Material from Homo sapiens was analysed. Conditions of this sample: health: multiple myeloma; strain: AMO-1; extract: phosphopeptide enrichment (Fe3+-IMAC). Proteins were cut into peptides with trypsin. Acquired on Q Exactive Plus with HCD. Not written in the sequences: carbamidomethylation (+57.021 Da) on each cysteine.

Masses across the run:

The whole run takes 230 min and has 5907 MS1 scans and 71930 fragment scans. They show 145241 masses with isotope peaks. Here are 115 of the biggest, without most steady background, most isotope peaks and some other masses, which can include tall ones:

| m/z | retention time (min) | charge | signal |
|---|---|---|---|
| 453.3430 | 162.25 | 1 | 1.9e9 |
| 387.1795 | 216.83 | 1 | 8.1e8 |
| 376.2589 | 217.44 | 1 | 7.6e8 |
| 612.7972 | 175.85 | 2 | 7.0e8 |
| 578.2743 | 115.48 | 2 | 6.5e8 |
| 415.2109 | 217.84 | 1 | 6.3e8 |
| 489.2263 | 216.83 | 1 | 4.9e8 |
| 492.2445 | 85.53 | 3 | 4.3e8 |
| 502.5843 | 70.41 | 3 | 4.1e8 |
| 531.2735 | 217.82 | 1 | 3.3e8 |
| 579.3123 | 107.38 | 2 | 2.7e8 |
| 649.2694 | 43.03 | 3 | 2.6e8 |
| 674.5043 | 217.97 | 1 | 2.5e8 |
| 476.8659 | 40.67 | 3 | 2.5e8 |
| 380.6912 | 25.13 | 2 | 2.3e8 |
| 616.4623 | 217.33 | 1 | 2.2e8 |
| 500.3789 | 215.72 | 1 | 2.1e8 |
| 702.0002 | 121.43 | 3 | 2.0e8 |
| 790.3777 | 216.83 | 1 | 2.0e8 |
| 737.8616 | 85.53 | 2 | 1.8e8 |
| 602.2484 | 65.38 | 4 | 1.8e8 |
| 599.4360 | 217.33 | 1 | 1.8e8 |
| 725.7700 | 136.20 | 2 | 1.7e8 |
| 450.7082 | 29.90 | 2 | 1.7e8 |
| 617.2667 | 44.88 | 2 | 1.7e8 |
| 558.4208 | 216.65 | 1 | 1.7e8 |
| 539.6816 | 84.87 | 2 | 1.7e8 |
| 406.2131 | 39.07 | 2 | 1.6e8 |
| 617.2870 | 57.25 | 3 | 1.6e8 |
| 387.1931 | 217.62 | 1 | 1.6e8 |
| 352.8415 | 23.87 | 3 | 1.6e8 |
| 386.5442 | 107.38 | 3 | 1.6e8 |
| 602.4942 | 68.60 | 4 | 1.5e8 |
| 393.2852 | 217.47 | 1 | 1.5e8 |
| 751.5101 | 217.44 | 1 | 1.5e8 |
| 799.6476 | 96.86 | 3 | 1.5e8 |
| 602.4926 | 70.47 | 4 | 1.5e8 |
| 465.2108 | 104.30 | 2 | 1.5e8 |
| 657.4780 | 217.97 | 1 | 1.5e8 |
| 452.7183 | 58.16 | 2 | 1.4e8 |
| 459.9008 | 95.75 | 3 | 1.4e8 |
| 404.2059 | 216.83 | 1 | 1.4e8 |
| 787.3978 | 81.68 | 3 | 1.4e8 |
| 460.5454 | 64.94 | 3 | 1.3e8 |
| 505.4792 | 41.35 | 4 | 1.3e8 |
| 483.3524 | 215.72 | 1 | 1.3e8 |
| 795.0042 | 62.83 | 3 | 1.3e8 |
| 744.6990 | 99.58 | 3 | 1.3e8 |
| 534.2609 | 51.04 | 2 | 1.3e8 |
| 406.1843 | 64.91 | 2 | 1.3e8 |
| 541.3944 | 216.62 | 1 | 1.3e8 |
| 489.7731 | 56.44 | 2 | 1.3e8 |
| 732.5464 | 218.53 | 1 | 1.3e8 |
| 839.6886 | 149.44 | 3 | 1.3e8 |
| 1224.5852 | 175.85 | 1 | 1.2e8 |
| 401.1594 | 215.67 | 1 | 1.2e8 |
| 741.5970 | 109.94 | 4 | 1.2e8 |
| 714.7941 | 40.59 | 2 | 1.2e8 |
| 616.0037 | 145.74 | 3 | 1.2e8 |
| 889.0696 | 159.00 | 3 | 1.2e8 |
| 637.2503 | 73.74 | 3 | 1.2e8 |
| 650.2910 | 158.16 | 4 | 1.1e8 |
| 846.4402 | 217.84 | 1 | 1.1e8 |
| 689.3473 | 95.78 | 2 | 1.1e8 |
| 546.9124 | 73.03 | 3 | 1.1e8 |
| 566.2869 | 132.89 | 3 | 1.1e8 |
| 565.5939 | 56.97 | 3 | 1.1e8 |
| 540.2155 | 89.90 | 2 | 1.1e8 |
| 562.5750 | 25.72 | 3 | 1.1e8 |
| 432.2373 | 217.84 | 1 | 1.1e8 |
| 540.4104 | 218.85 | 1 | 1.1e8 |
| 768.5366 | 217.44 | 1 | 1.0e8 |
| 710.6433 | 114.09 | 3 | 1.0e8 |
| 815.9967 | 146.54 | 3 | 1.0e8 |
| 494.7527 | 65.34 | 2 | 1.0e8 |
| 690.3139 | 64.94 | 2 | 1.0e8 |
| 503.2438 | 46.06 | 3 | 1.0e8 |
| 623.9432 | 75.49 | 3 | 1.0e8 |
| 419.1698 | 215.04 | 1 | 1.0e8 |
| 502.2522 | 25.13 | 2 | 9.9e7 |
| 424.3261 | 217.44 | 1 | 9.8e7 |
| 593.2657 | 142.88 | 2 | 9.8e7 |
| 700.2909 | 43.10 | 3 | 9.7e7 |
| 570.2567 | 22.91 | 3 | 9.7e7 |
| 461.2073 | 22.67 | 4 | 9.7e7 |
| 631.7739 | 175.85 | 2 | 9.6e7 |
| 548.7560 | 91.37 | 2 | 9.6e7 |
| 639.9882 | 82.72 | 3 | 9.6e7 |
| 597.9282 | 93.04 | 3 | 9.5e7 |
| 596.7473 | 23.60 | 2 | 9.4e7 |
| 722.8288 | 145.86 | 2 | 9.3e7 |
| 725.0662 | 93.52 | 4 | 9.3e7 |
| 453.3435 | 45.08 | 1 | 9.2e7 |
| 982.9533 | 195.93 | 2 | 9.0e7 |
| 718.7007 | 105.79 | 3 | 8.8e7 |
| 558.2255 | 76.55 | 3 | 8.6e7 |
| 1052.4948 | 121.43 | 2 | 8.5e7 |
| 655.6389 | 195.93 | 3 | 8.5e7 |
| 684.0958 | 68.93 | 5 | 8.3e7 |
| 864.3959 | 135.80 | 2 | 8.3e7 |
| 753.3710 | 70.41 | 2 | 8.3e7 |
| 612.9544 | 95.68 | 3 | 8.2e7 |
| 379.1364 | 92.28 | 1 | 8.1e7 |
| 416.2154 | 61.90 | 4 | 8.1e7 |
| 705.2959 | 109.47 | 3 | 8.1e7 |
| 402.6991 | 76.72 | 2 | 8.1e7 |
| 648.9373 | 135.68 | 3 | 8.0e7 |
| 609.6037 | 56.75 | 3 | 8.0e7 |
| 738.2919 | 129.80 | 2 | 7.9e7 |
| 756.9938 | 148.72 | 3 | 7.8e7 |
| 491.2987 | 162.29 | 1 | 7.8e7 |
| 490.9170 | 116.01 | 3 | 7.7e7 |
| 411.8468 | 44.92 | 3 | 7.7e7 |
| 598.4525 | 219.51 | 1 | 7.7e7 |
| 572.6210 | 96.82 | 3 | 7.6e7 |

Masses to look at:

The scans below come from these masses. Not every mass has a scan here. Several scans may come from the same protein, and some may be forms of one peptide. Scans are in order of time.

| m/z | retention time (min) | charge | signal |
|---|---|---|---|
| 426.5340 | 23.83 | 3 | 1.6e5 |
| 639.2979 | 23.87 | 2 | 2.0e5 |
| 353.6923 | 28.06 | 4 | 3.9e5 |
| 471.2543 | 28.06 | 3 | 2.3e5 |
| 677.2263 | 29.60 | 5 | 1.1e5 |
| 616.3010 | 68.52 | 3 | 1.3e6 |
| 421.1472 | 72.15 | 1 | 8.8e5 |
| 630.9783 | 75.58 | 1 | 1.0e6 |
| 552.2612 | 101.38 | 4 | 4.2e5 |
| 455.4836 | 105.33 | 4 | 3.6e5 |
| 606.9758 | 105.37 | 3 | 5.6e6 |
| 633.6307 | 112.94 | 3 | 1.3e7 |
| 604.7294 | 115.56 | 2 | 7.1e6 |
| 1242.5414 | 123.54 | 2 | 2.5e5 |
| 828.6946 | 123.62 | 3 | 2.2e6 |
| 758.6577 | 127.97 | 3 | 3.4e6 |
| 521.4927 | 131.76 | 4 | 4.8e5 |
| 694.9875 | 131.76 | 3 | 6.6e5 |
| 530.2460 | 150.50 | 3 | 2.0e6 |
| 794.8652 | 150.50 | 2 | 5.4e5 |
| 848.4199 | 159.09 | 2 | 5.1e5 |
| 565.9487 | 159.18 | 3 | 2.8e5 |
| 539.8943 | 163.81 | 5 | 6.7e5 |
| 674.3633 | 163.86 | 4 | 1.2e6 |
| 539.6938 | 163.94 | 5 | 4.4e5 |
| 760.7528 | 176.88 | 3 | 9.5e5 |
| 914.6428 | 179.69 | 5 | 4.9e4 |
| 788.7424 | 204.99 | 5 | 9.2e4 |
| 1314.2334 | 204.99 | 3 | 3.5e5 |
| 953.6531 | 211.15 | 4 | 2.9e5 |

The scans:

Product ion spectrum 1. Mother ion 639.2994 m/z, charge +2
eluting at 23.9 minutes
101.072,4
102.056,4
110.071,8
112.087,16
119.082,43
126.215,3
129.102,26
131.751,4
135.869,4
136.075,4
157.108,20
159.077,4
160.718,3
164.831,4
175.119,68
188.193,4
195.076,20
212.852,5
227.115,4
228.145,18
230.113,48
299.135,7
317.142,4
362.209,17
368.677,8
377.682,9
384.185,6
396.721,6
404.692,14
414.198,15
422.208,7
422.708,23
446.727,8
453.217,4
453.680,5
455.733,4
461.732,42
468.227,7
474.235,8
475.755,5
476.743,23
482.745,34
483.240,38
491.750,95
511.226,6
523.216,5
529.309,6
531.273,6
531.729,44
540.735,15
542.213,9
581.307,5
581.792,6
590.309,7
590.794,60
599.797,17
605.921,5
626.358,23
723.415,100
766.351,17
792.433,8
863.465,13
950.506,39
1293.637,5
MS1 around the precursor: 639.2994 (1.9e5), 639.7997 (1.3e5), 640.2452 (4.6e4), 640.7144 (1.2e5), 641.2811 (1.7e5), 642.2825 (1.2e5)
Sequence: TQSAS(+79.97)PPPKER - very strong
Annotation: 101.072: Q immonium; 102.056: E immonium; 112.087: R-NH3 immonium; 157.108: y(1)-H2O+; 175.119: y(1)+; 230.113: b(2)+; 299.135: b(3)-H2O+; 317.142: b(3)+; 362.209: y(6)++; 396.721: y(7)-H3PO4++; 475.755: y(9)-H3PO4++; 529.309: y(4)+; 590.309: p-H3PO4++; 626.358: y(5)+; 723.415: y(6)+; 792.433: y(7)-H3PO4+; 863.465: y(8)-H3PO4+; 950.506: y(9)-H3PO4+

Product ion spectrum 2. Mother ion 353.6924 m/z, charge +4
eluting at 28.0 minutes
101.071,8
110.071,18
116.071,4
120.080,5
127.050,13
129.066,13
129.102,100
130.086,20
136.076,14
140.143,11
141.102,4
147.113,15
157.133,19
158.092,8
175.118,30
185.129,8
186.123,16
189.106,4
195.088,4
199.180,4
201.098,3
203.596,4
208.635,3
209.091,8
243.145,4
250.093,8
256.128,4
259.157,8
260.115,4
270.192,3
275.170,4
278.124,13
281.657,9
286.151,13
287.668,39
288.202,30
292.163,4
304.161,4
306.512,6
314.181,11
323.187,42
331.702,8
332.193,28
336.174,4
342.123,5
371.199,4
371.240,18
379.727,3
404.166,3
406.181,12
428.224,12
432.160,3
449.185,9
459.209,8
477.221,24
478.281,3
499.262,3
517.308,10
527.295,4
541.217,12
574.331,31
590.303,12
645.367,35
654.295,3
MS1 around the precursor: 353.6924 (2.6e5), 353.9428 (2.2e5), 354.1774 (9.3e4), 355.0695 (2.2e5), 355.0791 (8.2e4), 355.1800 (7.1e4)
Sequence: M(+15.99)GHAGAIIAGGKGGAK - very strong
Annotation: 110.071: H immonium; 129.102: y(1)-H2O+; 130.086: y(1)-NH3+; 147.113: y(1)+; 243.145: GGK internal; 259.157: y(6)++; 275.170: y(3)+; 278.124: b(3)-CH4SO+; 287.668: y(7)++; 314.181: y(4)-H2O+; 323.187: y(8)++; 332.193: y(4)+; 342.123: b(3)+; 379.727: y(9)++; 406.181: b(5)-CH4SO+; 477.221: b(6)-CH4SO+; 517.308: y(6)+; 541.217: b(6)+; 574.331: y(7)+; 590.303: b(7)-CH4SO+; 645.367: y(8)+; 654.295: b(7)+

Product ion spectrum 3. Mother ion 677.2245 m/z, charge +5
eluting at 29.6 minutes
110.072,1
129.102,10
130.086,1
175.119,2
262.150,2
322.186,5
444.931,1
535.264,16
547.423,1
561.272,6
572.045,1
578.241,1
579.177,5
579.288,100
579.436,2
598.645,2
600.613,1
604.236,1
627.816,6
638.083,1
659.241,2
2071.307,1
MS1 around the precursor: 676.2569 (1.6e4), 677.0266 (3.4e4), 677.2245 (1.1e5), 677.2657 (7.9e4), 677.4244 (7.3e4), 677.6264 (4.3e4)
Sequence: no peptide assigned

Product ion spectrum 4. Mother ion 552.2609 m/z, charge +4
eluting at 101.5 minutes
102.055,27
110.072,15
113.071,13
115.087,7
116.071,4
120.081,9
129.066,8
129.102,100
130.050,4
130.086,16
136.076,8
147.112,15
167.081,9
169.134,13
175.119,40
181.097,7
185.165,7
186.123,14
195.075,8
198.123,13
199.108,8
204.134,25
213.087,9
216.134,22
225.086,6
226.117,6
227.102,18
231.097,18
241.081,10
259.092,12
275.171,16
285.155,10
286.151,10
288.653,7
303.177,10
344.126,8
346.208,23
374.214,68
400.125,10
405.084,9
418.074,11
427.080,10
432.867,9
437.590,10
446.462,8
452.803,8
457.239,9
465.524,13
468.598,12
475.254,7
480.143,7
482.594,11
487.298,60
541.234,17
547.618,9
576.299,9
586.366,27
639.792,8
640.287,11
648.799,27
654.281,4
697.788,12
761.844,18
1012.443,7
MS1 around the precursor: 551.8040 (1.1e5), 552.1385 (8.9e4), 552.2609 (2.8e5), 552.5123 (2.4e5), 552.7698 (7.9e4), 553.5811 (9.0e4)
Sequence: EEITVQQVHEET(+79.97)ANTIQR at M+1 - very weak or EEIT(+79.97)VQQVHEETANTIQR at M+1 - very weak or EEITVQQVHEETANT(+79.97)IQR at M+1 - very weak
Too few site-determining ions to place the modification firmly.
Annotation for the first candidate: 102.055: a(1)+; 110.072: H immonium; 175.119: y(1)+; 231.097: a(2)+; 241.081: b(2)-H2O+; 259.092: b(2)+; 286.151: y(2)-NH3+; 303.177: y(2)+; 1012.443: y(8)+

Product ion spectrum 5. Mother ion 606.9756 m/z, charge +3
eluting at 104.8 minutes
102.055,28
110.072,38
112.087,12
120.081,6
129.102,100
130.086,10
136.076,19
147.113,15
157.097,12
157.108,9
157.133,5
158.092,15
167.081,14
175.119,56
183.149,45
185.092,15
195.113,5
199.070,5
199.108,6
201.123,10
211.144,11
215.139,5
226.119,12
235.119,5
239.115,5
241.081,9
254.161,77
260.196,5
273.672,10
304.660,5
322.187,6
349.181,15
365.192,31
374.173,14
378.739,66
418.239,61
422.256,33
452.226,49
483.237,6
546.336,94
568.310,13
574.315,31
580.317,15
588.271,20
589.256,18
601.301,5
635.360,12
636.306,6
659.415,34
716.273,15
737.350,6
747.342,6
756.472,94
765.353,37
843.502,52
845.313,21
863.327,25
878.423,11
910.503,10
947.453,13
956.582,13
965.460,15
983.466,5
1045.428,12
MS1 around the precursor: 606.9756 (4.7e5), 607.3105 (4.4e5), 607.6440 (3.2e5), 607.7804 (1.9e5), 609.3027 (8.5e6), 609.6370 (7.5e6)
Sequence: RPES(+79.97)PSEISPIKGSVR - very strong
Annotation: 102.055: E immonium; 112.087: R-NH3 immonium; 157.097: PS-CO internal; 157.108: y(1)-H2O+; 158.092: y(1)-NH3+; 167.081: PS-H2O internal; 175.119: y(1)+; 183.149: PI-CO internal; 185.092: PS internal; 201.123: IS internal; 211.144: PI internal; 254.161: b(2)+; 273.672: y(5)++; 365.192: b(3)-H2O+; 378.739: y(7)++; 418.239: y(4)+; 422.256: y(8)++; 452.226: b(4)-H3PO4+; 483.237: b(9)-H3PO4++; 546.336: y(5)+; 574.315: p-H3PO4+++; 601.301: p-NH3+++; 635.360: y(12)++; 636.306: b(6)-H3PO4+; 659.415: y(6)+; 716.273: b(6)-H2O+; 756.472: y(7)+; 765.353: b(7)-H3PO4+; 843.502: y(8)+; 845.313: b(7)-H2O+; 863.327: b(7)+; 956.582: y(9)+; 965.460: b(9)-H3PO4+; 1045.428: b(9)-H2O+

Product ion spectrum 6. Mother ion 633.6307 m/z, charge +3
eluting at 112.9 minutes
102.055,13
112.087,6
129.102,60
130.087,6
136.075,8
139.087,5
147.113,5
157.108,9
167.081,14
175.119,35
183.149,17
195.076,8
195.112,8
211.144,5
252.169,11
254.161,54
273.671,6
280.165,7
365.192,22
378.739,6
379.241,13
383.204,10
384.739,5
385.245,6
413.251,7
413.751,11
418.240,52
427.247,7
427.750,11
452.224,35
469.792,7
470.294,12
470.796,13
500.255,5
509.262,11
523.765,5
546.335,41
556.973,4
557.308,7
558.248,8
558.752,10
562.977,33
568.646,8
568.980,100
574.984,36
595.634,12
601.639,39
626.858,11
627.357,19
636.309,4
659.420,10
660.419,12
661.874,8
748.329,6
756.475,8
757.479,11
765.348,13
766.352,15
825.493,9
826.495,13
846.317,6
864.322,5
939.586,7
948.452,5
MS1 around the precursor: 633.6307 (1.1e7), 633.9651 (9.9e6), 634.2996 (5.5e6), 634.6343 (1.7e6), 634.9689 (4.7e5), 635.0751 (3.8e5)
Compared with scan 5, this peptide measures about 79.97 Da heavier. The peaks in common include that scan's b(2)+, y(1)+, y(4)+, y(5)+, y(5)++, y(6)+, y(7)+ and y(7)++.
Sequence: RPES(+79.97)PSEIS(+79.97)PIKGSVR - moderate or RPESPS(+79.97)EIS(+79.97)PIKGSVR - very weak
Too few site-determining ions to place the modification firmly.
Annotation for the first candidate: 102.055: E immonium; 112.087: R-NH3 immonium; 157.108: y(1)-H2O+; 175.119: y(1)+; 254.161: b(2)+; 273.671: y(5)++; 365.192: b(3)-H2O+; 378.739: y(7)++; 383.204: b(3)+; 413.251: y(8)-H3PO4++; 418.240: y(4)+; 452.224: b(4)-H3PO4+; 469.792: y(9)-H3PO4++; 546.335: y(5)+; 636.309: b(6)-H3PO4+; 659.420: y(6)+; 756.475: y(7)+; 765.348: b(7)-H3PO4+; 825.493: y(8)-H3PO4+

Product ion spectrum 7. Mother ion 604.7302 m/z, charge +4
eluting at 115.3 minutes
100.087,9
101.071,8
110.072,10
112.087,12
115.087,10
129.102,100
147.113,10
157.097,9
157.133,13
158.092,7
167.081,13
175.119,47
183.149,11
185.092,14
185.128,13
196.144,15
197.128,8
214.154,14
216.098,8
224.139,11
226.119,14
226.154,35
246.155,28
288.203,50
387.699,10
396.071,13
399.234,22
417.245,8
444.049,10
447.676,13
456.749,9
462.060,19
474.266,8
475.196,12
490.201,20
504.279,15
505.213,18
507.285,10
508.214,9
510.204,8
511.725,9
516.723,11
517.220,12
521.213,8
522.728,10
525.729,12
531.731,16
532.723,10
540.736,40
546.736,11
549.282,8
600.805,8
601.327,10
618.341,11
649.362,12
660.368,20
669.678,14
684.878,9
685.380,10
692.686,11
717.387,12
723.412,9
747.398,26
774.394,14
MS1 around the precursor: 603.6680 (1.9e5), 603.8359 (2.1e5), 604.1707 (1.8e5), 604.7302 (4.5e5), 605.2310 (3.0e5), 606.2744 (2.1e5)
Sequence: no confident match

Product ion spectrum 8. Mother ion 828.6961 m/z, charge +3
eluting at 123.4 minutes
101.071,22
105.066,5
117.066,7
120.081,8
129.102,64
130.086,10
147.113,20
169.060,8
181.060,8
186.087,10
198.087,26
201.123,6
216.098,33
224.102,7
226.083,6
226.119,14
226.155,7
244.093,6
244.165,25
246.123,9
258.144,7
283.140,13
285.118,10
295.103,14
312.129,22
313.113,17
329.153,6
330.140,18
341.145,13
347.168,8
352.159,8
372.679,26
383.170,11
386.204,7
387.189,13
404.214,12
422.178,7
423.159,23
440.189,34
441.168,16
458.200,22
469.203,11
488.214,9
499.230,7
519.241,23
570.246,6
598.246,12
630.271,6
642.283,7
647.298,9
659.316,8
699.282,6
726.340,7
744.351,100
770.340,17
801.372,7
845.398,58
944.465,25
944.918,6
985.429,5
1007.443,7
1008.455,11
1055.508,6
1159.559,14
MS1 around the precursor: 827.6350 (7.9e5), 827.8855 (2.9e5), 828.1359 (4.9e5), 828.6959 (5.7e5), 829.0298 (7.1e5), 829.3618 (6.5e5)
Sequence: QGGSQPSSFS(+79.97)PGQSQVTPQDQEK - strong or QGGSQPSS(+79.97)FSPGQSQVTPQDQEK - very weak
Too few site-determining ions to place the modification firmly.
Annotation for the first candidate: 101.071: a(1)+; 120.081: F immonium; 129.102: y(1)-H2O+; 130.086: y(1)-NH3+; 147.113: y(1)+; 169.060: b(2)-NH3+; 186.087: b(2)+; 198.087: SQ-H2O internal; 201.123: VT internal; 216.098: SQ internal; 226.083: b(3)-NH3+; 226.119: QP internal; 244.093: QD internal; 258.144: y(2)-H2O+; 283.140: PGQ internal; 312.129: b(4)-H2O+; 313.113: b(4)-NH3+; 330.140: b(4)+; 341.145: PQD internal; 372.679: y(6)++; 386.204: y(3)-H2O+; 387.189: y(3)-NH3+; 404.214: y(3)+; 440.189: b(5)-H2O+; 441.168: b(5)-NH3+; 458.200: b(5)+; 469.203: PQDQ internal; 519.241: y(4)+; 598.246: PQDQE internal; 630.271: y(5)-NH3+; 642.283: b(7)+; 647.298: y(5)+; 726.340: y(6)-H2O+; 744.351: y(6)+; 845.398: y(7)+; 944.465: y(8)+; 1055.508: y(9)-NH3+; 1159.559: y(10)+

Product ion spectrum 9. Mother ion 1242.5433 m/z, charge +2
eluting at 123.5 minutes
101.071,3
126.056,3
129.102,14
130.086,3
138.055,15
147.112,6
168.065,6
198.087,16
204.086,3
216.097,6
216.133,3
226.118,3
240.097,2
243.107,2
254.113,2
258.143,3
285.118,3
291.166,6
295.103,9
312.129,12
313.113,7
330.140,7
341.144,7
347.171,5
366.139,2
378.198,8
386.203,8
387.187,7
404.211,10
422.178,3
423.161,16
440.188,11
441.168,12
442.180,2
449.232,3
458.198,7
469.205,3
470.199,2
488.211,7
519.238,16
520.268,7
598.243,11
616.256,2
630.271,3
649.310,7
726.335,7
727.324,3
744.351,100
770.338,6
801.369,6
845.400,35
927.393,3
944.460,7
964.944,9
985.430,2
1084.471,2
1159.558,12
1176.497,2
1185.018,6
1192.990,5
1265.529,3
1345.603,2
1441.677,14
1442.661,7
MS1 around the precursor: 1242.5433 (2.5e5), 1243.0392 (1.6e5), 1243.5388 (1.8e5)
The same neutral mass as scan 8, at another charge and at about the same time. The peaks in common include that scan's b(5)+, y(1)+, y(3)+, y(4)+, y(6)+, y(7)+, y(8)+ and y(10)+.
Sequence: QGGSQPSSFS(+79.97)PGQSQVTPQDQEK - moderate or QGGSQPSS(+79.97)FSPGQSQVTPQDQEK - very weak or QGGSQPS(+79.97)SFSPGQSQVTPQDQEK - very weak
Too few site-determining ions to place the modification firmly.
Annotation for the first candidate: 101.071: a(1)+; 129.102: y(1)-H2O+; 130.086: y(1)-NH3+; 147.112: y(1)+; 198.087: SQ-H2O internal; 216.097: SQ internal; 226.118: QP internal; 243.107: b(3)+; 258.143: y(2)-H2O+; 312.129: b(4)-H2O+; 313.113: b(4)-NH3+; 330.140: b(4)+; 341.144: PQD internal; 386.203: y(3)-H2O+; 387.187: y(3)-NH3+; 404.211: y(3)+; 440.188: b(5)-H2O+; 441.168: b(5)-NH3+; 458.198: b(5)+; 469.205: PQDQ internal; 519.238: y(4)+; 598.243: PQDQE internal; 630.271: y(5)-NH3+; 726.335: y(6)-H2O+; 727.324: y(6)-NH3+; 744.351: y(6)+; 845.400: y(7)+; 944.460: y(8)+; 964.944: y(18)-H3PO4++; 1159.558: y(10)+; 1441.677: y(13)+

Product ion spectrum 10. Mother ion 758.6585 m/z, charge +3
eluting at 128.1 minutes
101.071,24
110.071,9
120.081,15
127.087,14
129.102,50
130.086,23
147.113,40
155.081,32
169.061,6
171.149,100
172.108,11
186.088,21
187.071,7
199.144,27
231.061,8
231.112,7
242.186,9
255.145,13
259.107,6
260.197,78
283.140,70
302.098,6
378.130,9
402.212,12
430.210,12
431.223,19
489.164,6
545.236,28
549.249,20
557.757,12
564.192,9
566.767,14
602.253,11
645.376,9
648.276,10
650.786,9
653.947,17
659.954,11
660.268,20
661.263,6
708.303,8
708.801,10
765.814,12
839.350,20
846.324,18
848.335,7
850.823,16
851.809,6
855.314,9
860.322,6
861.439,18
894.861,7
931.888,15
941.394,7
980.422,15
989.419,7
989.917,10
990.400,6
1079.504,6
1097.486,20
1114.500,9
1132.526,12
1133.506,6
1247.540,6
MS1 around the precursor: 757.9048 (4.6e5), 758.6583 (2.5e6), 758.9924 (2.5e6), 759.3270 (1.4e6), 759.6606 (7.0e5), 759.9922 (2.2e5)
Sequence: VVPGQFDDADSS(+79.97)DSENRDLK - weak or VVPGQFDDADS(+79.97)SDSENRDLK - weak
Too few site-determining ions to place the modification firmly.
Annotation for the first candidate: 101.071: Q immonium; 120.081: F immonium; 129.102: y(1)-H2O+; 130.086: y(1)-NH3+; 147.113: y(1)+; 171.149: a(2)+; 199.144: b(2)+; 242.186: y(2)-H2O+; 260.197: y(2)+; 283.140: PGQ internal; 302.098: DDA internal; 378.130: FDD internal; 430.210: PGQF internal; 431.223: y(7)++; 545.236: PGQFD internal; 566.767: y(10)-H3PO4++; 861.439: y(7)+; 989.419: y(18)-H3PO4++; 989.917: y(18)-H3PO4++ iso1; 1132.526: y(10)-H3PO4+; 1247.540: y(11)-H3PO4+

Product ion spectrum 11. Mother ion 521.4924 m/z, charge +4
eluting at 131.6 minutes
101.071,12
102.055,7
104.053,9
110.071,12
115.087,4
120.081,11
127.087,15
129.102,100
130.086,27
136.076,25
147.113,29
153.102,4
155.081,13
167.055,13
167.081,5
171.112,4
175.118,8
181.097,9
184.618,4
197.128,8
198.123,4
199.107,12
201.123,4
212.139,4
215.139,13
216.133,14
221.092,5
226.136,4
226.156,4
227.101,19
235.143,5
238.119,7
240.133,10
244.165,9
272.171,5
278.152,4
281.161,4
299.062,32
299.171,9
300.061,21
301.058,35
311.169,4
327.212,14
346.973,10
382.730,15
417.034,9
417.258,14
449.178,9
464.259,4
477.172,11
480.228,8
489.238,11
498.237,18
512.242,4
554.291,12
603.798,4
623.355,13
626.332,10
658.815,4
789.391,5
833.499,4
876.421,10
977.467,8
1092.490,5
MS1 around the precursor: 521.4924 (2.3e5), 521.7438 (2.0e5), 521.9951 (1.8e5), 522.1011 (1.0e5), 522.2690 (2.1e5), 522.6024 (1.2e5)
Sequence: SKT(+79.97)PTGPELDTSYKGYMK - moderate or SKTPT(+79.97)GPELDTSYKGYMK - very weak or S(+79.97)KTPTGPELDTSYKGYMK - very weak
Too few site-determining ions to place the modification firmly.
Annotation for the first candidate: 102.055: E immonium; 104.053: M immonium; 129.102: y(1)-H2O+; 130.086: y(1)-NH3+; 136.076: Y immonium; 147.113: y(1)+; 198.123: b(2)-H2O+; 199.107: b(2)-NH3+; 216.133: b(2)+; 278.152: y(2)+; 299.171: b(3)-H3PO4+; 477.172: b(4)-NH3+; 480.228: y(8)-H2O++; 489.238: y(8)++; 498.237: y(4)+; 554.291: b(6)-H3PO4+; 626.332: y(5)+; 658.815: y(11)-H2O++; 789.391: y(6)+; 876.421: y(7)+; 977.467: y(8)+; 1092.490: y(9)+

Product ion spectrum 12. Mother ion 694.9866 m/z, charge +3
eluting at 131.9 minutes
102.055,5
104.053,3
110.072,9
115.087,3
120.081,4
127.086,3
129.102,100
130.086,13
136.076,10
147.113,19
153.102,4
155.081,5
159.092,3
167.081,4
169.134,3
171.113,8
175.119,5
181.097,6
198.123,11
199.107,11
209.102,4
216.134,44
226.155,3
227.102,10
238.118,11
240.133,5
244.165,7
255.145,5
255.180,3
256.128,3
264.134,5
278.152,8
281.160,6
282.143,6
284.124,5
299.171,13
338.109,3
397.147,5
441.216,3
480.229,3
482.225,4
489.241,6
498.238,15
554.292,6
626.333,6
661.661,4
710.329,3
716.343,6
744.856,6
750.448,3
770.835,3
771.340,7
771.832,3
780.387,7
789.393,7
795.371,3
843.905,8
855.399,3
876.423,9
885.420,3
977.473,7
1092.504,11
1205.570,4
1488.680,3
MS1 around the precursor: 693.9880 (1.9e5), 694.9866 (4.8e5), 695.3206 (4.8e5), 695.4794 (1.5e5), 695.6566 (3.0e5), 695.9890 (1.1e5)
Sequence: SKT(+79.97)PTGPELDTSYKGYMK - very strong
Annotation: 102.055: E immonium; 104.053: M immonium; 127.086: GP-CO internal; 129.102: y(1)-H2O+; 130.086: y(1)-NH3+; 136.076: Y immonium; 147.113: y(1)+; 155.081: GP internal; 198.123: b(2)-H2O+; 199.107: b(2)-NH3+; 216.134: b(2)+; 227.102: PE internal; 238.118: PTG-H2O internal; 256.128: PTG internal; 278.152: y(2)+; 284.124: GPE internal; 299.171: b(3)-H3PO4+; 397.147: b(3)+; 441.216: y(3)+; 480.229: y(4)-H2O+; 482.225: PTGPE internal; 489.241: y(8)++; 498.238: y(4)+; 554.292: b(6)-H3PO4+; 626.333: y(5)+; 716.343: y(12)++; 744.856: y(13)++; 780.387: b(8)-H3PO4+; 789.393: y(6)+; 795.371: y(14)++; 843.905: y(15)++; 876.423: y(7)+; 885.420: y(16)-H3PO4++; 977.473: y(8)+; 1092.504: y(9)+

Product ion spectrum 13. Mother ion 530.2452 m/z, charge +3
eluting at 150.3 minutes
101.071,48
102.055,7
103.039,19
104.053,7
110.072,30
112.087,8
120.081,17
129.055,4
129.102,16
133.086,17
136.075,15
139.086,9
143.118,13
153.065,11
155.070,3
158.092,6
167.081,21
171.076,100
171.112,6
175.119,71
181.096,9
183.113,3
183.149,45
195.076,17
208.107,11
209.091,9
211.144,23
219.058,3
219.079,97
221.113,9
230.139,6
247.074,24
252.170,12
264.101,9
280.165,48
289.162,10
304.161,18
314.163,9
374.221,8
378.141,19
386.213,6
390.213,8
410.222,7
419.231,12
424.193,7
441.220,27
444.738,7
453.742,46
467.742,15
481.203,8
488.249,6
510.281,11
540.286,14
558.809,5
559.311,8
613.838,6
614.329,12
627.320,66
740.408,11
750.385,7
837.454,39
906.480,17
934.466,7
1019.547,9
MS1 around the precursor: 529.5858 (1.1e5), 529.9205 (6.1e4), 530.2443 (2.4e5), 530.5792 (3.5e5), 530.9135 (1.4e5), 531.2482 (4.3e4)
Sequence: DMQPLS(+79.97)PISVHER - very strong
Annotation: 101.071: Q immonium; 102.055: E immonium; 104.053: M immonium; 110.072: H immonium; 112.087: R-NH3 immonium; 158.092: y(1)-NH3+; 175.119: y(1)+; 183.149: PL-CO internal; 211.144: PL internal; 219.079: a(2)+; 221.113: y(3)++; 247.074: b(2)+; 304.161: y(2)+; 314.163: y(5)++; 378.141: PLS(+79.97) internal; 410.222: y(7)-H2O++; 419.231: y(7)++; 424.193: y(3)-NH3+; 441.220: y(3)+; 453.742: y(8)-H3PO4++; 510.281: y(9)-H3PO4++; 540.286: y(4)+; 558.809: y(10)-H3PO4++; 627.320: y(5)+; 740.408: y(6)+; 837.454: y(7)+; 906.480: y(8)-H3PO4+

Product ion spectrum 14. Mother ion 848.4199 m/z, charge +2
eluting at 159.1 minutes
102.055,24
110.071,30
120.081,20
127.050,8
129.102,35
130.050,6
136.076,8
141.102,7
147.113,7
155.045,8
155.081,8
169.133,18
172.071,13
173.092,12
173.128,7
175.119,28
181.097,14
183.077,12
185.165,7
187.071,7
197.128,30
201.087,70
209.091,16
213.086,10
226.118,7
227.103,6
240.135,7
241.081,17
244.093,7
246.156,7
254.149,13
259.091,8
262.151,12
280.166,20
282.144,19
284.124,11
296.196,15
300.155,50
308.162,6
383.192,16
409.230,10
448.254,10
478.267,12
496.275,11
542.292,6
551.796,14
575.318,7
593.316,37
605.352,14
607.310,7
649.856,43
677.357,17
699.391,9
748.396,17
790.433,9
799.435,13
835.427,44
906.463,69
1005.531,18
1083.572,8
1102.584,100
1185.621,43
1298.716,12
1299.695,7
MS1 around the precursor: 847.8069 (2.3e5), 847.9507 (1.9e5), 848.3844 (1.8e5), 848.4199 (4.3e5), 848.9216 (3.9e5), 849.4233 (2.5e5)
Sequence: EAVIT(+79.97)PVASATQSVSR - very strong
Annotation: 102.055: a(1)+; 169.133: PV-CO internal; 173.092: a(2)+; 175.119: y(1)+; 183.077: b(2)-H2O+; 197.128: PV internal; 201.087: b(2)+; 262.151: y(2)+; 282.144: b(3)-H2O+; 300.155: b(3)+; 448.254: y(4)+; 496.275: b(5)-H3PO4+; 551.796: y(11)++; 593.316: y(12)-H3PO4++; 649.856: y(13)-H3PO4++; 677.357: y(6)+; 699.391: y(14)-H3PO4++; 748.396: y(7)+; 799.435: p-H3PO4++; 835.427: y(8)+; 906.463: y(9)+; 1005.531: y(10)+; 1102.584: y(11)+; 1185.621: y(12)-H3PO4+; 1298.716: y(13)-H3PO4+

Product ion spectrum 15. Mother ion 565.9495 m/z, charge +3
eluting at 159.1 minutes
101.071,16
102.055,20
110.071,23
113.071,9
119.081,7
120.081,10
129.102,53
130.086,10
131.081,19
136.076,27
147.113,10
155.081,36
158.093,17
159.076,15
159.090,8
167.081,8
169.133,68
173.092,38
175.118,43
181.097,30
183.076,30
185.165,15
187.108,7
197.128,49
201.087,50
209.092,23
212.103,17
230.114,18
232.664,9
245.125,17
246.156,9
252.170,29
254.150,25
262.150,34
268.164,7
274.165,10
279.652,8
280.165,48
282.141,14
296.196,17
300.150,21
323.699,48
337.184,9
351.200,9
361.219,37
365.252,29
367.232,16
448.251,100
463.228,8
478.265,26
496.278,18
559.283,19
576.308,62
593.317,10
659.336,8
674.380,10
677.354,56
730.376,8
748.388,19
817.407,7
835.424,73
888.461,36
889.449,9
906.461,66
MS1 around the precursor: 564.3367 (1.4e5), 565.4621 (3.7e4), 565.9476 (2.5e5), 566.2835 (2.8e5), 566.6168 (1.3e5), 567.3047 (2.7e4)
Same neutral mass as scan 14, in a different charge state and at about the same time. Shared peaks include scan 14's b(3)+, y(1)+, y(2)+, y(4)+, y(6)+, y(7)+, y(8)+ and y(9)+.
Sequence: EAVIT(+79.97)PVASATQSVSR - very strong
Annotation: 101.071: Q immonium; 102.055: a(1)+; 131.081: AS-CO internal; 158.093: y(1)-NH3+; 159.076: AS internal; 169.133: PV-CO internal; 173.092: a(2)+; 175.118: y(1)+; 183.076: b(2)-H2O+; 187.108: SV internal; 197.128: PV internal; 201.087: b(2)+; 212.103: TQ-H2O internal; 230.114: TQ internal; 245.125: y(2)-NH3+; 262.150: y(2)+; 268.164: PVA internal; 279.652: y(5)-H2O++; 282.141: b(3)-H2O+; 300.150: b(3)+; 361.219: y(3)+; 448.251: y(4)+; 496.278: b(5)-H3PO4+; 559.283: y(5)-NH3+; 576.308: y(5)+; 593.317: y(12)-H3PO4++; 677.354: y(6)+; 730.376: y(7)-H2O+; 748.388: y(7)+; 817.407: y(8)-H2O+; 835.424: y(8)+; 906.461: y(9)+

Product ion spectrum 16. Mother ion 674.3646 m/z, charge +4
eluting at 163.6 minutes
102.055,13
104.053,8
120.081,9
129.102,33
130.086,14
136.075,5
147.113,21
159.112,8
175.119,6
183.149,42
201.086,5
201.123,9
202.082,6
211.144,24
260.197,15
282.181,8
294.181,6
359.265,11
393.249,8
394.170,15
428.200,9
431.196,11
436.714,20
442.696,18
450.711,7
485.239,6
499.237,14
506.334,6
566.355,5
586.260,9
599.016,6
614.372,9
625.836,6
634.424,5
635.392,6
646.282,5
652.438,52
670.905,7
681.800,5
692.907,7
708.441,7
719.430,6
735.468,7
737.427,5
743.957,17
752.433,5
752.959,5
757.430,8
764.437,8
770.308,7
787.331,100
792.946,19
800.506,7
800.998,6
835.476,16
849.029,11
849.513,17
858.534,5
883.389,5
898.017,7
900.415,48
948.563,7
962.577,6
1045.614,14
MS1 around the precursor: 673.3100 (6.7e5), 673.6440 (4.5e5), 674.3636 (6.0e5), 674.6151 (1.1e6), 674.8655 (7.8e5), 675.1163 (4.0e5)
Sequence: SNGREQDLPLAEAVRPKT(+79.97)PPVVIK - very strong
Annotation: 102.055: E immonium; 129.102: y(1)-H2O+; 130.086: y(1)-NH3+; 147.113: y(1)+; 183.149: LP-CO internal; 201.086: AE internal; 202.082: b(2)+; 211.144: LP internal; 260.197: y(2)+; 282.181: PLA internal; 294.181: PPV internal; 359.265: y(3)+; 393.249: PPVV internal; 394.170: b(7)++; 450.711: b(8)++; 499.237: b(9)++; 506.334: PPVVI internal; 599.016: y(16)+++; 652.438: y(6)+; 692.907: y(12)++; 708.441: y(13)-H3PO4++; 735.468: y(7)-H3PO4+; 743.957: y(14)-H3PO4++; 757.430: y(13)++; 770.308: b(7)-NH3+; 787.331: b(7)+; 792.946: y(14)++; 800.506: y(15)-H3PO4++; 849.029: y(16)-H3PO4++; 883.389: b(8)-NH3+; 898.017: y(16)++; 900.415: b(8)+

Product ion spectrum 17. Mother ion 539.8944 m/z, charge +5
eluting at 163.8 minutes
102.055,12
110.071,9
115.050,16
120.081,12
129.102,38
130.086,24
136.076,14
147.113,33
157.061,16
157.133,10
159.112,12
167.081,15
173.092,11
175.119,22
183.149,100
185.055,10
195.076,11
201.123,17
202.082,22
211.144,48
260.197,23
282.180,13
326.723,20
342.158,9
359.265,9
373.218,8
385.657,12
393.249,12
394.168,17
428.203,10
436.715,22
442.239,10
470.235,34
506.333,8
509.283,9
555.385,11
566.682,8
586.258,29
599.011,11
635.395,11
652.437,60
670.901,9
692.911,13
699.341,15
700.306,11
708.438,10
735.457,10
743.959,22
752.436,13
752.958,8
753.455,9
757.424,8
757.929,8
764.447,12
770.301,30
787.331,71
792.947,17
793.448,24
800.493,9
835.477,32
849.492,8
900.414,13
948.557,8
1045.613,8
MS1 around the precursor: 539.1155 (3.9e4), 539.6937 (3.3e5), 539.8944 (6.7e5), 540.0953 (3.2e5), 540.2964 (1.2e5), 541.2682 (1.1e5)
Sequence: SNGREQDLPLAEAVRPKT(+79.97)PPVVIK at M+1 - very strong
Annotation: 102.055: E immonium; 129.102: y(1)-H2O+; 130.086: y(1)-NH3+; 147.113: y(1)+; 185.055: b(2)-NH3+; 202.082: b(2)+; 260.197: y(2)+; 282.180: PLA internal; 326.723: y(6)++; 359.265: y(3)+; 385.657: b(7)-NH3++; 393.249: PPVV internal; 394.168: b(7)++; 506.333: PPVVI internal; 555.385: y(5)+; 599.011: y(16)+++; 652.437: y(6)+; 692.911: y(12)++; 708.438: y(13)-H3PO4++; 743.959: y(14)-H3PO4++; 757.424: y(13)++; 757.929: y(13)++ iso1; 770.301: b(7)-NH3+; 787.331: b(7)+; 792.947: y(14)++; 793.448: y(14)++ iso1; 800.493: y(15)-H3PO4++; 849.492: y(15)++; 900.414: b(8)+

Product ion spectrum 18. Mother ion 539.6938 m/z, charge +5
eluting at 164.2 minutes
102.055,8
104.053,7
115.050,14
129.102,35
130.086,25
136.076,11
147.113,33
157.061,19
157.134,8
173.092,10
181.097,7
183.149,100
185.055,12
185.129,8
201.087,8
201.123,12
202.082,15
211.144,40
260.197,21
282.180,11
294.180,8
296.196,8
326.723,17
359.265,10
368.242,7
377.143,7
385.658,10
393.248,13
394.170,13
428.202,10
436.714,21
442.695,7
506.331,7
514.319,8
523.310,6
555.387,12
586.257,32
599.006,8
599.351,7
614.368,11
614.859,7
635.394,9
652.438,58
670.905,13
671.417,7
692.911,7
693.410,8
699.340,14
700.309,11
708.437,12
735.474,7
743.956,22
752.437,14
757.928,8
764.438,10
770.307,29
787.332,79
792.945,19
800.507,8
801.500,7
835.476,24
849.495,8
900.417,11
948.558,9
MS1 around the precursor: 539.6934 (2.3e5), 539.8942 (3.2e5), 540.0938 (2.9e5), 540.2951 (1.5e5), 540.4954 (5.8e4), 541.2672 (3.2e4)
Same neutral mass as scan 16, in a different charge state. The peaks in common include that scan's b(8)+, y(1)+, y(2)+, y(3)+, y(6)+, y(12)++, y(14)++ and y(16)+++.
Sequence: SNGREQDLPLAEAVRPKT(+79.97)PPVVIK - very strong
Annotation: 102.055: E immonium; 129.102: y(1)-H2O+; 130.086: y(1)-NH3+; 147.113: y(1)+; 157.134: LA-CO internal; 173.092: AE-CO internal; 183.149: LP-CO internal; 185.055: b(2)-NH3+; 185.129: LA internal; 201.087: AE internal; 202.082: b(2)+; 211.144: LP internal; 260.197: y(2)+; 282.180: PLA internal; 294.180: PPV internal; 296.196: PVV internal; 326.723: y(6)++; 359.265: y(3)+; 368.242: y(7)-H3PO4++; 385.658: b(7)-NH3++; 393.248: PPVV internal; 394.170: b(7)++; 506.331: PPVVI internal; 555.387: y(5)+; 599.006: y(16)+++; 652.438: y(6)+; 692.911: y(12)++; 693.410: y(12)++ iso1; 708.437: y(13)-H3PO4++; 735.474: y(7)-H3PO4+; 743.956: y(14)-H3PO4++; 770.307: b(7)-NH3+; 787.332: b(7)+; 792.945: y(14)++; 800.507: y(15)-H3PO4++; 849.495: y(15)++; 900.417: b(8)+

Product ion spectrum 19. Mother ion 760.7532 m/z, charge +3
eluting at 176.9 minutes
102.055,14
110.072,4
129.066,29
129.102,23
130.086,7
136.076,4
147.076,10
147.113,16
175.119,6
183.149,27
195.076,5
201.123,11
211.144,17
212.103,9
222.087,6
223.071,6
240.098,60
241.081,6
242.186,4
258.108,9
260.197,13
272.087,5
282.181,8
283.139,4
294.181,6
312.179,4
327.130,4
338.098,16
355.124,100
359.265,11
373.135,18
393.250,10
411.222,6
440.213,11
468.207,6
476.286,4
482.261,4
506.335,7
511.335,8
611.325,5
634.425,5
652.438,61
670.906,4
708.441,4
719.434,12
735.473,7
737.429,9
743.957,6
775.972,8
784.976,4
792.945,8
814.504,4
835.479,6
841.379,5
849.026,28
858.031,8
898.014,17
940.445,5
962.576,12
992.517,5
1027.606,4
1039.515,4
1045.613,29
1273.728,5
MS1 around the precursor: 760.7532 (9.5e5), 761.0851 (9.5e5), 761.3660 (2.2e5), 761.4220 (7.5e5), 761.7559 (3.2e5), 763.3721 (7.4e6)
Against scan 16, this peptide measures about 414.19 Da lighter. Recurring here: that scan's y(1)+, y(2)+, y(3)+, y(6)+, y(14)++ and y(16)++. Moved by the same mass: that scan's b(7)+ to 373.135 (b(3)+ here).
Sequence: EQDLPLAEAVRPKT(+79.97)PPVVIK - very strong
Annotation: 102.055: a(1)+; 129.102: y(1)-H2O+; 130.086: y(1)-NH3+; 147.113: y(1)+; 183.149: LP-CO internal; 211.144: LP internal; 240.098: b(2)-H2O+; 241.081: b(2)-NH3+; 242.186: y(2)-H2O+; 258.108: b(2)+; 260.197: y(2)+; 282.181: PLA internal; 294.181: PPV internal; 355.124: b(3)-H2O+; 359.265: y(3)+; 373.135: b(3)+; 393.250: PPVV internal; 411.222: PLAE internal; 468.207: b(4)-H2O+; 482.261: PLAEA internal; 506.335: PPVVI internal; 652.438: y(6)+; 708.441: y(13)-H3PO4++; 735.473: y(7)-H3PO4+; 743.957: y(14)-H3PO4++; 792.945: y(14)++; 849.026: y(16)-H3PO4++; 898.014: y(16)++

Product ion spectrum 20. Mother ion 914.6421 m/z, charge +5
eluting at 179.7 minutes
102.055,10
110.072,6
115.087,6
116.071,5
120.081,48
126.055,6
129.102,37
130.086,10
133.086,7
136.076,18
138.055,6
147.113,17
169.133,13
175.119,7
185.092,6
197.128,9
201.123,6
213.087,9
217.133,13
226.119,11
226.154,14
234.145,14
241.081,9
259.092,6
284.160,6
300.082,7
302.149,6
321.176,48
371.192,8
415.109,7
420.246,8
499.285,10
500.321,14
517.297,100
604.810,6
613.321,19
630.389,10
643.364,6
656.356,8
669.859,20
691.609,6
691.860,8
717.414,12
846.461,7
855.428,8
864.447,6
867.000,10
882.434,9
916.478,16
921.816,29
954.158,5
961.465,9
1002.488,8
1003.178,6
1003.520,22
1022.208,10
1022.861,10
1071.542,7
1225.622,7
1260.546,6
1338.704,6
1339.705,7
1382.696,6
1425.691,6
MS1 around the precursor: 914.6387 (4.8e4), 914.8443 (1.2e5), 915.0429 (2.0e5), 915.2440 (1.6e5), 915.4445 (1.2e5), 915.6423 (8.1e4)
Sequence: RPNFKPDIQEIPKKPKVEEESTGDPFGFDS(+79.97)DDESLPVSSK - weak or RPNFKPDIQEIPKKPKVEEES(+79.97)TGDPFGFDSDDESLPVSSK - very weak or RPNFKPDIQEIPKKPKVEEEST(+79.97)GDPFGFDSDDESLPVSSK - very weak
Too few site-determining ions to place the modification firmly.
Annotation for the first candidate: 102.055: E immonium; 120.081: F immonium; 129.102: y(1)-H2O+; 130.086: y(1)-NH3+; 147.113: y(1)+; 169.133: PV-CO internal; 185.092: PD-CO internal; 197.128: PV internal; 201.123: SL internal; 213.087: PD internal; 226.154: KP internal; 234.145: y(2)+; 241.081: EE-H2O internal; 259.092: EE internal; 284.160: PVS internal; 302.149: PFG internal; 321.176: y(3)+; 371.192: IQE internal; 420.246: y(4)+; 499.285: y(5)-H2O+; 517.297: y(5)+; 604.810: b(10)-NH3++; 613.321: b(10)++; 630.389: y(6)+; 643.364: b(5)+; 669.859: b(11)++; 717.414: y(7)+; 846.461: y(8)+; 921.816: b(24)+++; 954.158: b(25)+++; 961.465: y(9)+; 1003.178: b(26)+++; 1022.208: b(27)+++; 1225.622: b(10)+; 1260.546: y(12)-H3PO4+; 1338.704: b(11)+; 1339.705: b(11)+ iso1

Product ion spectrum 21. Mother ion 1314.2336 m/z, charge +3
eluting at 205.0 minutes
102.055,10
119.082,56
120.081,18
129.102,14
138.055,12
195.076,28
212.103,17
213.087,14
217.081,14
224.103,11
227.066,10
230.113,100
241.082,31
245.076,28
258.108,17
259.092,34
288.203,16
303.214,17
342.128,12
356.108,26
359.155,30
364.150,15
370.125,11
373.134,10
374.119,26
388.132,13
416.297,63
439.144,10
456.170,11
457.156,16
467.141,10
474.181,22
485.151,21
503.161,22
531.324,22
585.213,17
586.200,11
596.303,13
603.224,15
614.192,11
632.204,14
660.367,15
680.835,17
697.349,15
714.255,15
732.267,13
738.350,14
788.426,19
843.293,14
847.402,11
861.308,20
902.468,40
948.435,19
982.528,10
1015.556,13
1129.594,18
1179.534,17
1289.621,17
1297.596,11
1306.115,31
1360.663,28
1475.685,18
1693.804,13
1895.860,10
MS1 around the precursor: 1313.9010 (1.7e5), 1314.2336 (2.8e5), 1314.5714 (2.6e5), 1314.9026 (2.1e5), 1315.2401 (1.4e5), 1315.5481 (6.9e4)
Sequence: TQEDEEEISTS(+79.97)PGVSEFVSDAFDACNLNQEDLRK at M+1 - moderate or TQEDEEEIS(+79.97)TSPGVSEFVSDAFDACNLNQEDLRK at M+1 - very weak or TQEDEEEIST(+79.97)SPGVSEFVSDAFDACNLNQEDLRK at M+1 - very weak
Too few site-determining ions to place the modification firmly.
Annotation for the first candidate: 102.055: E immonium; 120.081: F immonium; 129.102: y(1)-H2O+; 212.103: b(2)-H2O+; 213.087: b(2)-NH3+; 217.081: SE internal; 227.066: ED-H2O internal; 230.113: b(2)+; 241.082: EE-H2O internal; 245.076: ED internal; 258.108: QE internal; 259.092: EE internal; 303.214: y(2)+; 342.128: b(3)-NH3+; 356.108: EDE-H2O internal; 359.155: b(3)+; 364.150: SEF internal; 370.125: EEE-H2O internal; 373.134: QED internal; 374.119: EDE internal; 388.132: EEE internal; 416.297: y(3)+; 456.170: b(4)-H2O+; 457.156: b(4)-NH3+; 474.181: b(4)+; 503.161: EDEE internal; 531.324: y(4)+; 585.213: b(5)-H2O+; 586.200: b(5)-NH3+; 603.224: b(5)+; 660.367: y(5)+; 680.835: y(11)++; 714.255: b(6)-H2O+; 732.267: b(6)+; 738.350: y(12)++; 788.426: y(6)+; 843.293: b(7)-H2O+; 847.402: y(14)++; 861.308: b(7)+; 902.468: y(7)+; 948.435: y(16)++; 1015.556: y(8)+; 1129.594: y(9)+; 1179.534: y(20)++; 1289.621: y(10)+; 1297.596: y(23)-NH3++; 1306.115: y(23)++; 1360.663: y(11)+; 1475.685: y(12)+; 1693.804: y(14)+; 1895.860: y(16)+

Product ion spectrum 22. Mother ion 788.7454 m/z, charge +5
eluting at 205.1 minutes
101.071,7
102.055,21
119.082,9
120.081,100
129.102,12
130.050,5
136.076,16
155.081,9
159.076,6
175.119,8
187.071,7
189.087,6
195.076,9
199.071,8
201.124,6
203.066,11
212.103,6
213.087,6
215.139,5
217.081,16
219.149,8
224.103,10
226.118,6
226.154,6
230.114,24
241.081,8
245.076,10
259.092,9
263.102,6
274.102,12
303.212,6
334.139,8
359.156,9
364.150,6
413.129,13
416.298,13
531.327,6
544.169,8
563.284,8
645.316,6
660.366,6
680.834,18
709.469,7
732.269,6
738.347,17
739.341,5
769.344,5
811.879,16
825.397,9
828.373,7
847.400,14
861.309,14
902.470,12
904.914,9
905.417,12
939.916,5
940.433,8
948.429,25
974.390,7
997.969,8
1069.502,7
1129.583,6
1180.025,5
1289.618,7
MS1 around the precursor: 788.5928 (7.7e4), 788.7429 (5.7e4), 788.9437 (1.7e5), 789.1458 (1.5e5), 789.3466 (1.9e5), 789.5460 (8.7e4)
Sequence: TQEDEEEISTS(+79.97)PGVSEFVSDAFDACNLNQEDLRK - moderate or TQEDEEEISTSPGVS(+79.97)EFVSDAFDACNLNQEDLRK - very weak or TQEDEEEIS(+79.97)TSPGVSEFVSDAFDACNLNQEDLRK - very weak or TQEDEEEIST(+79.97)SPGVSEFVSDAFDACNLNQEDLRK - very weak
Too few site-determining ions to place the modification firmly.
Annotation for the first candidate: 101.071: Q immonium; 102.055: E immonium; 120.081: F immonium; 129.102: y(1)-H2O+; 155.081: PG internal; 159.076: DA-CO internal; 187.071: DA internal; 189.087: ST internal; 199.071: SE-H2O internal; 201.124: IS internal; 203.066: SD internal; 212.103: b(2)-H2O+; 213.087: b(2)-NH3+; 217.081: SE internal; 230.114: b(2)+; 241.081: EE-H2O internal; 245.076: ED internal; 259.092: EE internal; 263.102: FD internal; 274.102: SDA internal; 303.212: y(2)+; 334.139: DAF internal; 359.156: b(3)+; 364.150: SEF internal; 416.298: y(3)+; 531.327: y(4)+; 645.316: y(10)++; 660.366: y(5)+; 680.834: y(11)++; 732.269: b(6)+; 738.347: y(12)++; 811.879: y(13)++; 847.400: y(14)++; 861.309: b(7)+; 902.470: y(7)+; 904.914: y(15)++; 905.417: y(15)++ iso1; 939.916: y(16)-NH3++; 948.429: y(16)++; 974.390: b(8)+; 997.969: y(17)++; 1129.583: y(9)+; 1289.618: y(10)+

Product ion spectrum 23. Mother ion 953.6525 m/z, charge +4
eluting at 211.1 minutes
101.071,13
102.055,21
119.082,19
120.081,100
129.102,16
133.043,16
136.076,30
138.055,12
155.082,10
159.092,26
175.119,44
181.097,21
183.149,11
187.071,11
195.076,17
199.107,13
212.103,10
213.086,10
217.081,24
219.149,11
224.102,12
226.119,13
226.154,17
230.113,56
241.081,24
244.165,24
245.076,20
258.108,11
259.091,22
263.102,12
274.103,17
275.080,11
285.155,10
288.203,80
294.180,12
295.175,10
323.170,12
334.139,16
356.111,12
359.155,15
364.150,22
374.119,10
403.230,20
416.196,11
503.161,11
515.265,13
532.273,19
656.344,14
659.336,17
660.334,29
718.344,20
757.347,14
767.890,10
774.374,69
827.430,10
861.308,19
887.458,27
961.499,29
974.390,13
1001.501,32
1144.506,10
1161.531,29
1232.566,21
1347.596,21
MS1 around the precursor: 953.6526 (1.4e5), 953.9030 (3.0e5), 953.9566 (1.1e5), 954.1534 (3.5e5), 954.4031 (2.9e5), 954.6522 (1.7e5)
Sequence: TQEDEEEISTS(+79.97)PGVSEFVSDAFDACNLNQEDLR - weak or TQEDEEEISTSPGVS(+79.97)EFVSDAFDACNLNQEDLR - very weak or TQEDEEEIS(+79.97)TSPGVSEFVSDAFDACNLNQEDLR - very weak or TQEDEEEIST(+79.97)SPGVSEFVSDAFDACNLNQEDLR - very weak
Too few site-determining ions to place the modification firmly.
Annotation for the first candidate: 101.071: Q immonium; 102.055: E immonium; 120.081: F immonium; 133.043: C(cam) immonium; 155.082: PG internal; 175.119: y(1)+; 187.071: DA internal; 212.103: b(2)-H2O+; 213.086: b(2)-NH3+; 217.081: SE internal; 230.113: b(2)+; 241.081: EE-H2O internal; 245.076: ED internal; 258.108: QE internal; 259.091: EE internal; 263.102: FD internal; 274.103: SDA internal; 275.080: CN internal; 288.203: y(2)+; 334.139: DAF internal; 356.111: EDE-H2O internal; 359.155: b(3)+; 364.150: SEF internal; 374.119: EDE internal; 403.230: y(3)+; 503.161: EDEE internal; 532.273: y(4)+; 660.334: y(5)+; 757.347: y(6)-NH3+; 774.374: y(6)+; 861.308: b(7)+; 887.458: y(7)+; 974.390: b(8)+; 1001.501: y(8)+; 1144.506: y(9)-NH3+; 1161.531: y(9)+; 1232.566: y(10)+; 1347.596: y(11)+

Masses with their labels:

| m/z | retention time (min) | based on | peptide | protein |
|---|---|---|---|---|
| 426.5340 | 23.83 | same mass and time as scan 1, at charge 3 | TQSAS(+79.97)PPPKER | L1RE1 |
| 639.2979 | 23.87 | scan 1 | TQSAS(+79.97)PPPKER | L1RE1 |
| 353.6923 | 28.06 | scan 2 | M(+15.99)GHAGAIIAGGKGGAK | SUCLG1 |
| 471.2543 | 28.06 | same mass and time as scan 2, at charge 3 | M(+15.99)GHAGAIIAGGKGGAK | SUCLG1 |
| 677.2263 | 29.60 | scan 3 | unknown | - |
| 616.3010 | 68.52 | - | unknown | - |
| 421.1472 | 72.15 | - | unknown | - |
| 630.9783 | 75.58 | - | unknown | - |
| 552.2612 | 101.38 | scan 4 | EEITVQQVHEET(+79.97)ANTIQR at M+1 (only a guess) | SYNE1, if the peptide is right |
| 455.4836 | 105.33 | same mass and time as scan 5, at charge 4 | RPES(+79.97)PSEISPIKGSVR | WAPL |
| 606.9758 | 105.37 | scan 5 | RPES(+79.97)PSEISPIKGSVR | WAPL |
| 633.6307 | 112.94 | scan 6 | RPES(+79.97)PSEIS(+79.97)PIKGSVR (site uncertain) | WAPL |
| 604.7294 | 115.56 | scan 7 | unknown | - |
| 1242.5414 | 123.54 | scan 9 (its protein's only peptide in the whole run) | QGGSQPSSFS(+79.97)PGQSQVTPQDQEK (site uncertain) | CSTF2T (rests on one peptide) |
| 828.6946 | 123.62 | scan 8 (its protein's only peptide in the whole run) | QGGSQPSSFS(+79.97)PGQSQVTPQDQEK (site uncertain) | CSTF2T (rests on one peptide) |
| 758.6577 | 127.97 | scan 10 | VVPGQFDDADSS(+79.97)DSENRDLK (site uncertain) | RIOK1 |
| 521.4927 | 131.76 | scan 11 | SKT(+79.97)PTGPELDTSYKGYMK (site uncertain) | SYNE1 |
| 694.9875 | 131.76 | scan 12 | SKT(+79.97)PTGPELDTSYKGYMK | SYNE1 |
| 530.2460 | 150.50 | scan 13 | DMQPLS(+79.97)PISVHER | RBL1 |
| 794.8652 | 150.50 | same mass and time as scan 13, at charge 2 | DMQPLS(+79.97)PISVHER | RBL1 |
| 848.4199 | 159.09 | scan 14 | EAVIT(+79.97)PVASATQSVSR | RBL1 |
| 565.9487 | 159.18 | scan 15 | EAVIT(+79.97)PVASATQSVSR | RBL1 |
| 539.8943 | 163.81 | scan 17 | SNGREQDLPLAEAVRPKT(+79.97)PPVVIK at M+1 | SYAP1 |
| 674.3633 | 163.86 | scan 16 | SNGREQDLPLAEAVRPKT(+79.97)PPVVIK | SYAP1 |
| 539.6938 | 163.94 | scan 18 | SNGREQDLPLAEAVRPKT(+79.97)PPVVIK | SYAP1 |
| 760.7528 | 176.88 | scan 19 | EQDLPLAEAVRPKT(+79.97)PPVVIK | SYAP1 |
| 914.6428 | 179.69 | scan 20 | RPNFKPDIQEIPKKPKVEEESTGDPFGFDS(+79.97)DDESLPVSSK (site uncertain) | WAPL |
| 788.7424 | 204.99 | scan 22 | TQEDEEEISTS(+79.97)PGVSEFVSDAFDACNLNQEDLRK (site uncertain) | SYAP1 |
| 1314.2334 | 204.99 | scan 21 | TQEDEEEISTS(+79.97)PGVSEFVSDAFDACNLNQEDLRK at M+1 (site uncertain) | SYAP1 |
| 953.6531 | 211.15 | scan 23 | TQEDEEEISTS(+79.97)PGVSEFVSDAFDACNLNQEDLR (site uncertain) | SYAP1 |

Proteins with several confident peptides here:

- Scans 5, 6 and 20: 2 peptides of Wings apart-like protein homolog (WAPL, Q7Z5K2). These scans cover residues 48-87 and 218-233 of its 1190 residues.
- Scans 13, 14 and 15: 2 peptides of Retinoblastoma-like protein 1 (RBL1, P28749). These scans cover residues 381-396 and 635-647 of its 1068 residues.
- Scans 16, 17, 18, 19, 21, 22 and 23: 4 peptides of Synapse-associated protein 1 (SYAP1, Q96A49). These scans cover residues 231-254 and 259-292 of its 352 residues.